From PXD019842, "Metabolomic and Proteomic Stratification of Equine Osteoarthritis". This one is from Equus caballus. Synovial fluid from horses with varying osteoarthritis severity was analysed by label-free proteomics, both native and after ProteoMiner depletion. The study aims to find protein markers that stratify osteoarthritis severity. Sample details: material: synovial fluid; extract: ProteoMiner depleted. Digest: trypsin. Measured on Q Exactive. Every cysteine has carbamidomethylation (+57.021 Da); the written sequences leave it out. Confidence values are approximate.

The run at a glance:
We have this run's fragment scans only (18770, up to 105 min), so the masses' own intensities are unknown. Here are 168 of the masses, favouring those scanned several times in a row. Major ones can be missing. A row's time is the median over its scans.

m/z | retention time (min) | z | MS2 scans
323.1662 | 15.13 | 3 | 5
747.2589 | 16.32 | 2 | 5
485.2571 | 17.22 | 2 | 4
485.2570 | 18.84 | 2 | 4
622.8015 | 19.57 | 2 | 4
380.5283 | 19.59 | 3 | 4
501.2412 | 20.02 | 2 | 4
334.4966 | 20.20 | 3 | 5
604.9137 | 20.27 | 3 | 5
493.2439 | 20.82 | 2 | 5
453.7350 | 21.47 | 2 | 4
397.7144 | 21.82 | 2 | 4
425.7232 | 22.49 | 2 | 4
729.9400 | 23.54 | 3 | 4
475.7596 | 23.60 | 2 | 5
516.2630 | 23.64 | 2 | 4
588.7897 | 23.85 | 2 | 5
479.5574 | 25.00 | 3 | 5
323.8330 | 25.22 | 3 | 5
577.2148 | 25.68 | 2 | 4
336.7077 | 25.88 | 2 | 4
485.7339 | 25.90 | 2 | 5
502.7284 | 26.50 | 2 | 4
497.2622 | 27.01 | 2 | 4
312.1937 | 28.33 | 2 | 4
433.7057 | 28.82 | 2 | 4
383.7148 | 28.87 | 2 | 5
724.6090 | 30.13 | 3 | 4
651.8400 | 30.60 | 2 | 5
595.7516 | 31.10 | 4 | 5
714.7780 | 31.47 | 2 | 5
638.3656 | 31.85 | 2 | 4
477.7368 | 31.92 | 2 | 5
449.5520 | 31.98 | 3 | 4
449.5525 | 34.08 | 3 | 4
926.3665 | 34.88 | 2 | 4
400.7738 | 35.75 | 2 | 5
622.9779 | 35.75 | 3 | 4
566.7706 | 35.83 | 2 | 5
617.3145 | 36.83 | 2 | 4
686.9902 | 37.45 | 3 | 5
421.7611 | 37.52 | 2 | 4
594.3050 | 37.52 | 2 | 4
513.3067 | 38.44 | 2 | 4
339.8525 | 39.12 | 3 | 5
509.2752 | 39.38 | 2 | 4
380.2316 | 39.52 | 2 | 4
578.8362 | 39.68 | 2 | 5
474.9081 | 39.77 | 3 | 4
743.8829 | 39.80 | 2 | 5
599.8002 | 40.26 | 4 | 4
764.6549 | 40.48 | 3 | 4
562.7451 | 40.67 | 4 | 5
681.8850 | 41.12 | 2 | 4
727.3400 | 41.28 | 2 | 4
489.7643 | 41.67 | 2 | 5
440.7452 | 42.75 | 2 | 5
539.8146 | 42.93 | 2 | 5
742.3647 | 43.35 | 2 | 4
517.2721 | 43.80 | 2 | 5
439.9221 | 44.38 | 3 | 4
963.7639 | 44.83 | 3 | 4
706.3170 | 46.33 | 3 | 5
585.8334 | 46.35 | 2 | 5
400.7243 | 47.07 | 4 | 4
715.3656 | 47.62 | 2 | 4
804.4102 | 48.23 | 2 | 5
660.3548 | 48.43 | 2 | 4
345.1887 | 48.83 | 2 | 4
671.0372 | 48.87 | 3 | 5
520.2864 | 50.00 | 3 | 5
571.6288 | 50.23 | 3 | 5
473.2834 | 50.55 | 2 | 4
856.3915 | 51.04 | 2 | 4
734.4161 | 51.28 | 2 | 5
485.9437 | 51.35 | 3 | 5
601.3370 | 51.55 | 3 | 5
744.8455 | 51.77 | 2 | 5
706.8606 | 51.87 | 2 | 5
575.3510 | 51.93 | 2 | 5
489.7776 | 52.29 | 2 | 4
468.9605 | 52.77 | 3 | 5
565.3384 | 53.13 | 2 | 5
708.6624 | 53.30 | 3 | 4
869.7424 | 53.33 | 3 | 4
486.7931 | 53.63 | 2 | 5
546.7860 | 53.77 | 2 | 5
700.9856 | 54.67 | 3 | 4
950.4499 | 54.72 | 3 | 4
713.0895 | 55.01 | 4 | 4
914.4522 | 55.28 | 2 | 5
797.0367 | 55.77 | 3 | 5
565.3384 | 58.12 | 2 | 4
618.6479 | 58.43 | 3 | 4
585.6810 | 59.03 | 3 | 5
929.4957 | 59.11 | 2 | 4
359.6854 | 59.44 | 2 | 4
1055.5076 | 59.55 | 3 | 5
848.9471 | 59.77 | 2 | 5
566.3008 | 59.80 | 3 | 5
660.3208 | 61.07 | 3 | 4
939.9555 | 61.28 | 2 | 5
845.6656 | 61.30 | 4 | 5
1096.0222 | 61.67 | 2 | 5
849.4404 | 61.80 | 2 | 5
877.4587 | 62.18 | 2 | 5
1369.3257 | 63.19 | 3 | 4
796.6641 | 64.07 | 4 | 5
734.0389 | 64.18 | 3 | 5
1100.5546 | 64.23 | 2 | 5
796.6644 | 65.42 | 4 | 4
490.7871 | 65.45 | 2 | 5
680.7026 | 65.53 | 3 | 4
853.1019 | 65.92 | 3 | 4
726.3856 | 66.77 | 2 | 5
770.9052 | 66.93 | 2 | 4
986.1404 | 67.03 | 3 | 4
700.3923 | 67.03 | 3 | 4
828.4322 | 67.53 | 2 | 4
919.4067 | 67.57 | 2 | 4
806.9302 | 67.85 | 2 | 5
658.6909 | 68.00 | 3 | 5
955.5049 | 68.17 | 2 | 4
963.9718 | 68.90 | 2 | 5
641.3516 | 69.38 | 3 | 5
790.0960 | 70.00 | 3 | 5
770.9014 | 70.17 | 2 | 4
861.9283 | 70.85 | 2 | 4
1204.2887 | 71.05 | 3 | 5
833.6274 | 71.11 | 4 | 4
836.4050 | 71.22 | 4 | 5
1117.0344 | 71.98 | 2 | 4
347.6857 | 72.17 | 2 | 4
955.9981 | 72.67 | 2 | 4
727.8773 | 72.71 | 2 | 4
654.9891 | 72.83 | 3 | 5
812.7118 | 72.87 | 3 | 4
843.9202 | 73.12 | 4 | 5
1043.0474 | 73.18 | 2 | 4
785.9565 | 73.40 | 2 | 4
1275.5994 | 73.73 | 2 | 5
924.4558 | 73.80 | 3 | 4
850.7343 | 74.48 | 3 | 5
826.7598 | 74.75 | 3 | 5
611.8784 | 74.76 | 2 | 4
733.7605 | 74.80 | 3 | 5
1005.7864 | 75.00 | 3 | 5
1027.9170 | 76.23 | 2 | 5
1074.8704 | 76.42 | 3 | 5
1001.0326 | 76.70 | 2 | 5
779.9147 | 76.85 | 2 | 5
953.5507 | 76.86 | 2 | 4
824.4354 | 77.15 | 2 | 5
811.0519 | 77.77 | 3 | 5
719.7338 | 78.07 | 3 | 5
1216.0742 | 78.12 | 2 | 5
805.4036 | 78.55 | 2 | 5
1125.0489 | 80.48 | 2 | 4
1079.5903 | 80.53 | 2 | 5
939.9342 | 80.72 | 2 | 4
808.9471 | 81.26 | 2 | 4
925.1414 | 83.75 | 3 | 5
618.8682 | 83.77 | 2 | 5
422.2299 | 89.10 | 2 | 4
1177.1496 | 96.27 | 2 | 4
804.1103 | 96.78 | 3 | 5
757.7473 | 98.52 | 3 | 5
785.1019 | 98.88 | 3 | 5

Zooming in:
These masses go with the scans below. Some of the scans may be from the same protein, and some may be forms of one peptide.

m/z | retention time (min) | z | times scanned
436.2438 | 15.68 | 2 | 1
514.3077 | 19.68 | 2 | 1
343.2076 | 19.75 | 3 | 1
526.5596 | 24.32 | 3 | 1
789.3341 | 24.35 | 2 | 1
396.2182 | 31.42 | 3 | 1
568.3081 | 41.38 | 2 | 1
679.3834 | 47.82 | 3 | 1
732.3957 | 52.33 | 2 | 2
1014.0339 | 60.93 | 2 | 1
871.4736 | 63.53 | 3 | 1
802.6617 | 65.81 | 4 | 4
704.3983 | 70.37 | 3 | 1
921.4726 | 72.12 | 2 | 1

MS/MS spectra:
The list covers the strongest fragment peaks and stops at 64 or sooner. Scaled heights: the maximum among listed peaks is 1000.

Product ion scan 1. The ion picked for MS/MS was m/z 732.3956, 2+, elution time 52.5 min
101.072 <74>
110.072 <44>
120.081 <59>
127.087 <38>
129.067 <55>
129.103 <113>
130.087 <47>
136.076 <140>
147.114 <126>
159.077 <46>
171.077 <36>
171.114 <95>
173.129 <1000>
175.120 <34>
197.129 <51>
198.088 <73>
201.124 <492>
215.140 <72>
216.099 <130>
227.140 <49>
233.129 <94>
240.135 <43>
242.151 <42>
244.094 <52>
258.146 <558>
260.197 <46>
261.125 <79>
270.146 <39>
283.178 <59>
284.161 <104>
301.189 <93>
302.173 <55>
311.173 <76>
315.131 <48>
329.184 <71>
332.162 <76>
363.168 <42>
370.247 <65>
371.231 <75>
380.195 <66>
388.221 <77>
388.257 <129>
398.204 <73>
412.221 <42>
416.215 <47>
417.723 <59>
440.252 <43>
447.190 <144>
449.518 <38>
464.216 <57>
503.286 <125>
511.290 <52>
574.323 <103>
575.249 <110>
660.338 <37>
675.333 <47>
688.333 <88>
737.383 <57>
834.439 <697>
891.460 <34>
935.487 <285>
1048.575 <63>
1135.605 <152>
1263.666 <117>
Candidate: SLGASLTPYADQLK
Certainty: 99%
Not ruled out: none in contention
From: Apolipoprotein A-IV (APOA4, A0A5F5PEE6)
Peaks accounted for:
173.129,a2
834.439,y7
258.146,b3
201.124,b2
935.487,y8
1135.605,y10
447.190,internal-PYAD
136.076,immonium Y
216.099,internal-GAS
388.257,y3
147.114,y1
503.286,y4
1263.666,y12
129.103,y1-H2O
575.249,internal-PYADQ
284.161,internal-SLT-H2O
574.323,y5
171.114,internal-LG
233.129,internal-PY-CO
301.189,a4
688.333,internal-PYADQL
261.125,internal-PY
388.221,a5
311.173,b4-H2O
332.162,internal-PYA
371.231,y3-NH3
101.072,immonium Q
398.204,b5-H2O
198.088,internal-GAS-H2O
215.140,internal-LT
329.184,b4
370.247,y3-H2O
1048.575,y9
417.723,y7^2
737.383,y6
302.173,internal-SLT
129.067,internal-GA
511.290,b6-H2O
244.094,internal-DQ
197.129,internal-LT-H2O
315.131,internal-ADQ
130.087,y1-NH3
416.215,b5
159.077,internal-AS
260.197,y2
240.135,b3-H2O
242.151,internal-QL

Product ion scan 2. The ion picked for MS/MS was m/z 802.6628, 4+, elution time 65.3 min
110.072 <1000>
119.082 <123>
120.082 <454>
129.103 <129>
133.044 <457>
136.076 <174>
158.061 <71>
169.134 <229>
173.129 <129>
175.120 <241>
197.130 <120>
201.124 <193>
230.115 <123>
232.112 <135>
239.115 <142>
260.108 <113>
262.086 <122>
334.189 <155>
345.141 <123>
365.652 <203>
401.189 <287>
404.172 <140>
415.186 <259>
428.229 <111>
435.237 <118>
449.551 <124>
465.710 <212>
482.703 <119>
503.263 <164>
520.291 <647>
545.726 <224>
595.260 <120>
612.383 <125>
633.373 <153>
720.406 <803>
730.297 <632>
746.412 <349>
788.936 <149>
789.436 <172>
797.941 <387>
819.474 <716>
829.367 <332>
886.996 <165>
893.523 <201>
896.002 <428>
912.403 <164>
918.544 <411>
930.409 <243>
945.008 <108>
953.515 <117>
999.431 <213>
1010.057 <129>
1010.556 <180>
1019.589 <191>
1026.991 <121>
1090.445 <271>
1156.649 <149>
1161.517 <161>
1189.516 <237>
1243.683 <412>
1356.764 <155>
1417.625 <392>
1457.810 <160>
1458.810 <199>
Candidate: SCRPNDVTCVLDPVHTISHTVVSLPTFR
Certainty: 99%
Not ruled out: none in contention
From: Fibulin-1 (FBLN1, A0A3Q2GXX5)
Peaks accounted for:
110.072,immonium H
720.406,y6
819.474,y7
520.291,y4
730.297,b6
133.044,immonium C(cam)
120.082,immonium F
896.002,y16^2
1243.683,y11
918.544,y8
1417.625,b12
797.941,y14^2
829.367,b7
1090.445,b9
415.186,b7^2
930.409,b8
175.120,y1
1189.516,b10
169.134,internal-PV-CO
545.726,b9^2
465.710,b8^2
365.652,b6^2
1458.810,y13 13C
201.124,internal-VT
1019.589,y9
1010.556,y18^2 13C
789.436,y14-H2O^2 13C
886.996,y16-H2O^2
503.263,y4-NH3
912.403,b8-H2O
1161.517,a10
1457.810,y13
1356.764,y12
334.189,internal-PVH
633.373,y5
1156.649,y10
788.936,y14-H2O^2
239.115,internal-HT
404.172,b3
232.112,internal-CV-CO
173.129,internal-VT-CO
1010.057,y18^2
262.086,internal-TC
197.130,internal-PV
595.260,b10^2
435.237,internal-PVHT
953.515,y17^2
260.108,internal-CV
945.008,y17-NH3^2

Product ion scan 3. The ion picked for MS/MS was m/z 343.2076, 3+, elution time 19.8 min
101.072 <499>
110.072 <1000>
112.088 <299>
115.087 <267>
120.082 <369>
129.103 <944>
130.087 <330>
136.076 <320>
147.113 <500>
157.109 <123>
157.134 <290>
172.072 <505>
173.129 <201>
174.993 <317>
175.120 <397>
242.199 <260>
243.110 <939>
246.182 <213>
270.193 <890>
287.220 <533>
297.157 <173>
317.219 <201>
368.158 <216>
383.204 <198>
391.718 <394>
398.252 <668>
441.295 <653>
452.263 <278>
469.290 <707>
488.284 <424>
Candidate: RLQAAGNAVK
Certainty: 99%
Not ruled out: none in contention
From: Talin 1 (TLN1, A0A9L0T6A2)
Peaks accounted for:
129.103,y1-H2O
243.110,internal-AGN
270.193,b2
469.290,b4
398.252,b3
441.295,a4
147.113,y1
101.072,immonium Q
488.284,y5
391.718,b8^2
130.087,y1-NH3
112.088,immonium R-NH3
452.263,b4-NH3
242.199,a2
246.182,y2
317.219,y3
383.204,b8-NH3^2

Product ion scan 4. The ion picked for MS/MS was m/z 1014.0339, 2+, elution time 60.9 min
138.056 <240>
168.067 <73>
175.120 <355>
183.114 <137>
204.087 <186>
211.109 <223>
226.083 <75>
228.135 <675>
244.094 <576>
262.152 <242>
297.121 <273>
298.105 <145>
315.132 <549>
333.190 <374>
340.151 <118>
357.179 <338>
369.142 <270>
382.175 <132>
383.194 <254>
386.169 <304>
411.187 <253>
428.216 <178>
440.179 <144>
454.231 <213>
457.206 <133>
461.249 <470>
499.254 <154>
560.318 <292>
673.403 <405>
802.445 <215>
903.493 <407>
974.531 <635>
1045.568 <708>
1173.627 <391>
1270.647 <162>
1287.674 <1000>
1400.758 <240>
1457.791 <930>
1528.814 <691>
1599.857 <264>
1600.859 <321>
Candidate: LNEAAAGLNQAATELVQASR
Certainty: 99%
Not ruled out: none in contention
From: Talin 1 (TLN1, A0A9L0T6A2)
Peaks accounted for:
1287.674,y12
1045.568,y10
1528.814,y15
228.135,b2
974.531,y9
244.094,internal-NE
315.132,internal-NEA
461.249,y4
903.493,y8
673.403,y6
1173.627,y11
333.190,y3
175.120,y1
357.179,b3
1600.859,y16 13C
386.169,internal-NEAA
560.318,y5
297.121,internal-NEA-H2O
1599.857,y16
411.187,b4-NH3
262.152,y2
1400.758,y13
211.109,b2-NH3
802.445,y7
428.216,b4
1270.647,y12-NH3
499.254,b5
340.151,b3-NH3
226.083,internal-NE-H2O

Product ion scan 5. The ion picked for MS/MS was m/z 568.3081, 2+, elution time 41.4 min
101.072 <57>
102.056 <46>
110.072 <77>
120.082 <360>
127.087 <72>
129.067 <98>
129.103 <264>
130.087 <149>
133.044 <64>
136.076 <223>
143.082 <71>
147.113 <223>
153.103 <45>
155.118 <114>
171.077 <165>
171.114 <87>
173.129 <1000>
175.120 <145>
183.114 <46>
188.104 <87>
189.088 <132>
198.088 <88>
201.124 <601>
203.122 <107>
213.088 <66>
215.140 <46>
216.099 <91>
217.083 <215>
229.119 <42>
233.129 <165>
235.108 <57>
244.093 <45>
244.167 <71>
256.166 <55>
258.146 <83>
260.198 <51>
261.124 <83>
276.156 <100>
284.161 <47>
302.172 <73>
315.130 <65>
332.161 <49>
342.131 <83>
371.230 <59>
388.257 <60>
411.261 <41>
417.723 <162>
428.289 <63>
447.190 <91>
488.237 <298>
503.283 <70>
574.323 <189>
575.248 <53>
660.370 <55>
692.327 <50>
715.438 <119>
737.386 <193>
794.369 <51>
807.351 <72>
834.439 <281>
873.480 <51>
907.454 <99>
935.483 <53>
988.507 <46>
Compared with scan 1, this peptide measures about 328.17 Da lighter. Shared peaks include that scan's y2, y3, y4, y5, y6, y7, y7^2 and y8.
Candidate: SLTPYADQLK
Certainty: 99%
Not ruled out: none in contention
From: Apolipoprotein A-IV (APOA4, A0A5F5PEE6)
Peaks accounted for:
173.129,a2
201.124,b2
834.439,y7
129.103,y1-H2O
147.113,y1
136.076,immonium Y
737.386,y6
574.323,y5
233.129,internal-PY-CO
417.723,y7^2
130.087,y1-NH3
216.099,internal-DQ-CO
447.190,internal-PYAD
261.124,internal-PY
302.172,b3
503.283,y4
315.130,internal-ADQ
388.257,y3
371.230,y3-NH3
235.108,internal-YA
101.072,immonium Q
935.483,y8
575.248,internal-PYADQ
260.198,y2
332.161,internal-PYA
284.161,b3-H2O
183.114,b2-H2O
215.140,internal-LT
244.093,internal-DQ

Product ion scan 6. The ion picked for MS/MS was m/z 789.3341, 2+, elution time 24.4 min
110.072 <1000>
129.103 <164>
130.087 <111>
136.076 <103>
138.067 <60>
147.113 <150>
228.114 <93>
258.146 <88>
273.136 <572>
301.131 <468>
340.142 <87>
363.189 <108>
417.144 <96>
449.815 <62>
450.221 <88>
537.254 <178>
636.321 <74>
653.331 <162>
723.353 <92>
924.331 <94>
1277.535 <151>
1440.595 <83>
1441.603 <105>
Candidate: HYGCSSYSVSSSEK
Certainty: 99%
Not ruled out: none in contention
From: Cathepsin B (CTSB, A0A3Q2LB56)
Peaks accounted for:
110.072,immonium H
273.136,a2
301.131,b2
537.254,y5
129.103,y1-H2O
1277.535,y12
147.113,y1
130.087,y1-NH3
363.189,y3
1441.603,y13 13C
136.076,immonium Y
924.331,b8-H2O
723.353,y7
450.221,y4
258.146,y2-H2O
340.142,b3-H2O
1440.595,y13
636.321,y6

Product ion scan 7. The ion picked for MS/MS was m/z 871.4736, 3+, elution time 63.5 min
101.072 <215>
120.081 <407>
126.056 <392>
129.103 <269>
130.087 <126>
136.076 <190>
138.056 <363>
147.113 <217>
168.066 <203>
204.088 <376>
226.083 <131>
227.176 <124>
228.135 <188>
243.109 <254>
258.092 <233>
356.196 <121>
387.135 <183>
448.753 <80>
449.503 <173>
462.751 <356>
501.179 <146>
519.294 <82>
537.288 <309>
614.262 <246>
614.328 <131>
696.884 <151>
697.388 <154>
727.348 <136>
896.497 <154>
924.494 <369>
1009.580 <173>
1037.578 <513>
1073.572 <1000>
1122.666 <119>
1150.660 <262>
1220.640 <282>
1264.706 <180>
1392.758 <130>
Candidate: LSQERPNVLLNQFPCENLLTVK
Certainty: 90%
Not ruled out: none in contention
From: Tubulin tyrosine ligase like 12 (TTLL12, F6WRP1)
Peaks accounted for:
1073.572,y9
1037.578,b9
120.081,immonium F
924.494,b8
462.751,b8^2
537.288,y9^2
1220.640,y10
129.103,y1-H2O
1150.660,b10
243.109,internal-NQ
614.262,internal-PCENL
258.092,internal-PC
147.113,y1
101.072,immonium Q
228.135,internal-LN
387.135,internal-PCE
1264.706,b11
1009.580,a9
697.388,b12^2 13C
896.497,a8
696.884,b12^2
501.179,internal-PCEN
727.348,internal-PCENLL
614.328,b5
1392.758,b12
130.087,y1-NH3
227.176,internal-LL
356.196,b6^2
1122.666,a10
519.294,b9^2

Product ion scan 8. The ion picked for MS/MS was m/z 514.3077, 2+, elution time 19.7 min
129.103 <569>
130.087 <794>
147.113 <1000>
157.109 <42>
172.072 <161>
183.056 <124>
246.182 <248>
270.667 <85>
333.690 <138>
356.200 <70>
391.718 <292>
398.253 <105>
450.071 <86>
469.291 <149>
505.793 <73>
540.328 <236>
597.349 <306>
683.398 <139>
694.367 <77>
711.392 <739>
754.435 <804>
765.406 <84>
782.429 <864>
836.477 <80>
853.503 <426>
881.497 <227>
The same neutral mass as scan 3, in a different charge state and at about the same time. Shared peaks include scan 3's b3, b4, b8^2, y1 and y2.
Candidate: RLQAAGNAVK
Certainty: 99%
Not ruled out: none in contention
From: Talin 1 (TLN1, A0A9L0T6A2)
Peaks accounted for:
147.113,y1
782.429,b8
754.435,a8
130.087,y1-NH3
711.392,b7
129.103,y1-H2O
853.503,a9
597.349,b6
391.718,b8^2
246.182,y2
540.328,b5
881.497,b9
172.072,internal-GN
469.291,b4
683.398,a7
398.253,b3
270.667,b5^2
765.406,b8-NH3
694.367,b7-NH3
505.793,p-NH3^2
356.200,b7^2

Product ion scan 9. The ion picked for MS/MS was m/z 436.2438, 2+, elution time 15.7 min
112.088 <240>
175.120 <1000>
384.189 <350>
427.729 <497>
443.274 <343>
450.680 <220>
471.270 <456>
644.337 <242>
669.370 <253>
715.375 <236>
Candidate: RASGVPER
Certainty: 99%
Not ruled out: none in contention
From: Tubulin tyrosine ligase like 12 (TTLL12, F6WRP1)
Peaks accounted for:
175.120,y1
427.729,p-NH3^2
471.270,b5
384.189,y3-NH3
443.274,a5
644.337,y6
112.088,immonium R-NH3
715.375,y7

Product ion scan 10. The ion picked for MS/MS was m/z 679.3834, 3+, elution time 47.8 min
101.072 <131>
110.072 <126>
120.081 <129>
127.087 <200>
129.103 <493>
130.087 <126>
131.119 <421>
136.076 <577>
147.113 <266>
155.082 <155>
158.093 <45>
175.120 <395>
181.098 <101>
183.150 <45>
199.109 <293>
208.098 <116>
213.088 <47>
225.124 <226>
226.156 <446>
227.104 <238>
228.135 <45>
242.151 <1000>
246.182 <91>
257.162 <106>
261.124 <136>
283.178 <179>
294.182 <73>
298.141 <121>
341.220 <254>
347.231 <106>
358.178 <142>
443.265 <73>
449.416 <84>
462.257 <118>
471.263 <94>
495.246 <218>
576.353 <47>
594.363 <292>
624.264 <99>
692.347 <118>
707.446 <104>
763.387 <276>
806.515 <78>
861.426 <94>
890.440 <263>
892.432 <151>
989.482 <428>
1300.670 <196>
Candidate: LQVLGPKPTLPEATEDTVK
Certainty: 99%
Not ruled out: none in contention
From: Gelsolin (GSN, Q28372)
Peaks accounted for:
242.151,b2
129.103,y1-H2O
989.482,y9
763.387,y7
147.113,y1
341.220,b3
225.124,b2-NH3
495.246,y9^2
1300.670,y12
283.178,internal-GPK
892.432,y8
101.072,immonium Q
130.087,y1-NH3
298.141,internal-PEA
462.257,y4
692.347,y6
347.231,y3
246.182,y2

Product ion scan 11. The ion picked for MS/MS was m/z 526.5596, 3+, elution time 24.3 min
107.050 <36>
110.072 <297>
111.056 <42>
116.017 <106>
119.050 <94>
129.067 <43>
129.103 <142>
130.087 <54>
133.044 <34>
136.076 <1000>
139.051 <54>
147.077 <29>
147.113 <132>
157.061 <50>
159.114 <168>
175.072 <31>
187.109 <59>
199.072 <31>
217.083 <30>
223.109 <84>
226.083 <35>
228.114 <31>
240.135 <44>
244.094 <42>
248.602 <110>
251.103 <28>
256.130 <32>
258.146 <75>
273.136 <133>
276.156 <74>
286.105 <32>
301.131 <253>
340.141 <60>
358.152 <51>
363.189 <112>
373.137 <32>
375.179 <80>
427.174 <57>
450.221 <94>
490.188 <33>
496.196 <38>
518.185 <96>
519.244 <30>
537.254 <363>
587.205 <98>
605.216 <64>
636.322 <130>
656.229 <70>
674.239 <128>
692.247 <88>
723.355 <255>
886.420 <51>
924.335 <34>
Same neutral mass as scan 6, in a different charge state and at about the same time. Recurring here: that scan's b2, y1, y3, y4, y5, y6 and y7.
Candidate: HYGCSSYSVSSSEK
Certainty: 99%
Not ruled out: none in contention
From: Cathepsin B (CTSB, A0A3Q2LB56)
Peaks accounted for:
136.076,immonium Y
537.254,y5
110.072,immonium H
723.355,y7
301.131,b2
159.114,internal-SV-CO
129.103,y1-H2O
273.136,a2
147.113,y1
636.322,y6
674.239,b6-H2O
363.189,y3
587.205,b5-H2O
518.185,b4
450.221,y4
692.247,b6
223.109,internal-SY-CO
258.146,y2-H2O
276.156,y2
605.216,b5
340.141,b3-H2O
187.109,internal-SV
130.087,y1-NH3
358.152,b3
886.420,y8
157.061,internal-SS-H2O
133.044,immonium C(cam)
924.335,b8-H2O
490.188,a4
175.072,internal-SS
199.072,internal-SE-H2O
217.083,internal-SE
519.244,y5-H2O
147.077,internal-SS-CO
251.103,internal-SY

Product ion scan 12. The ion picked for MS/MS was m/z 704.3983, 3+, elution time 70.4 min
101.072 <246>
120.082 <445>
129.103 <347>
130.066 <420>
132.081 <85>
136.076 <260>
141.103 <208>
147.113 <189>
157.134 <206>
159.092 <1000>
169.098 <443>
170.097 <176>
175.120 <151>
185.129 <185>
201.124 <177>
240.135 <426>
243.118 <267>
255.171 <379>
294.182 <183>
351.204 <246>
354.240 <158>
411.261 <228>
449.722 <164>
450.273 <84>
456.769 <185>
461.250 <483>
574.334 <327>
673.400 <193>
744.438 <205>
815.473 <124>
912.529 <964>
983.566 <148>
Candidate: ALQGTISAVTWAPAAVLGTAGR
Certainty: 90%
Not ruled out: none in contention
From: Perilipin (PLIN1, F6ZV00)
Peaks accounted for:
159.092,immonium W
912.529,y10
461.250,y5
169.098,internal-AP
240.135,internal-APA
574.334,y6
101.072,immonium Q
141.103,internal-AP-CO
157.134,a2
744.438,y8
673.400,y7
456.769,y10^2
185.129,b2
201.124,internal-IS
175.120,y1
983.566,y11
815.473,y9

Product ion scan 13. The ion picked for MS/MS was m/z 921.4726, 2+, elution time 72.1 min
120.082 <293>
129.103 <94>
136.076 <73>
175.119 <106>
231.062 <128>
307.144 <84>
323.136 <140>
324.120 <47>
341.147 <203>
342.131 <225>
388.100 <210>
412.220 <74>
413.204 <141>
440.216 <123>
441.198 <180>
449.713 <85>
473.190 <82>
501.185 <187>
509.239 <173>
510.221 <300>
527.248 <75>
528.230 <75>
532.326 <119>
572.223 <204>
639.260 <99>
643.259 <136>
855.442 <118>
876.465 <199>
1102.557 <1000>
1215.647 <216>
Candidate: no confident match

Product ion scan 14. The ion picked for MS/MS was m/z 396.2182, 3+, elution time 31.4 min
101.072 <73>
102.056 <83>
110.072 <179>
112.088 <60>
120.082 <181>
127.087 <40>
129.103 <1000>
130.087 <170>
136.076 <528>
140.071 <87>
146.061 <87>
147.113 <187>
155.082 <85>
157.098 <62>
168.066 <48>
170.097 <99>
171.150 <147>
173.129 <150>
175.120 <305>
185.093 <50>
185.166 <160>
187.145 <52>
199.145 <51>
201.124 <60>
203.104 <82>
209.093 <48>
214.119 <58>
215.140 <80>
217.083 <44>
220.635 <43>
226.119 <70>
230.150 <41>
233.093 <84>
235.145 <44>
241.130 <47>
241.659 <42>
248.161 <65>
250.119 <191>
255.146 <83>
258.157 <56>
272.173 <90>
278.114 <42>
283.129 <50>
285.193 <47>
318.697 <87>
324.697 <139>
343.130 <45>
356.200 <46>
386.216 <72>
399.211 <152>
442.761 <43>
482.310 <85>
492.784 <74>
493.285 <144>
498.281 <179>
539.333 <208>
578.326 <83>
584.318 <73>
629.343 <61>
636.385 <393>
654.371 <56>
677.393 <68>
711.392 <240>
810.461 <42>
Candidate: NYVVGGVVSHR
Certainty: 99%
Not ruled out: none in contention
From: Fibulin-1 (FBLN1, A0A3Q2GXX5)
Peaks accounted for:
136.076,immonium Y
175.120,y1
711.392,y7
250.119,a2
110.072,immonium H
498.281,y4
399.211,y3
112.088,immonium R-NH3
214.119,internal-VGG
654.371,y6
241.130,y4-NH3^2
356.200,y7^2
278.114,b2
810.461,y8

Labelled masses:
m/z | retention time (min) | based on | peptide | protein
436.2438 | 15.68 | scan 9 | RASGVPER | TTLL12
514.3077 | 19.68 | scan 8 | RLQAAGNAVK | TLN1
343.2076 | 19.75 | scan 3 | RLQAAGNAVK | TLN1
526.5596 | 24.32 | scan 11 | HYGCSSYSVSSSEK | CTSB
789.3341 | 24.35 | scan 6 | HYGCSSYSVSSSEK | CTSB
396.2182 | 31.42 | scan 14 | NYVVGGVVSHR | FBLN1
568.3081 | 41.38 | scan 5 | SLTPYADQLK | APOA4
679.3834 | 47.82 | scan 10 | LQVLGPKPTLPEATEDTVK | GSN
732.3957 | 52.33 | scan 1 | SLGASLTPYADQLK | APOA4
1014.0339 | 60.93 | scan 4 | LNEAAAGLNQAATELVQASR | TLN1
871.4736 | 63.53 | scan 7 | LSQERPNVLLNQFPCENLLTVK | TTLL12
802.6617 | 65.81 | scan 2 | SCRPNDVTCVLDPVHTISHTVVSLPTFR | FBLN1
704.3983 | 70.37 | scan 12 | ALQGTISAVTWAPAAVLGTAGR | PLIN1
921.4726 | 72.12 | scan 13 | unlabelled | -

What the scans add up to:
- Scans 1 and 5: 2 peptides of Apolipoprotein A-IV (APOA4, A0A5F5PEE6). These scans cover residues 174-187 of its 381 residues.
- Scans 2 and 14: 2 peptides of Fibulin-1 (FBLN1, A0A3Q2GXX5). These scans cover residues 582-609 and 681-691 of its 705 residues.
- Scans 3, 4 and 8: 2 peptides of Talin 1 (TLN1, A0A9L0T6A2). These scans cover residues 1242-1261 and 2558-2567 of its 2644 residues.
- Scans 7 and 9: 2 peptides of Tubulin tyrosine ligase like 12 (TTLL12, F6WRP1). These scans cover residues 52-59 and 361-382 of its 658 residues.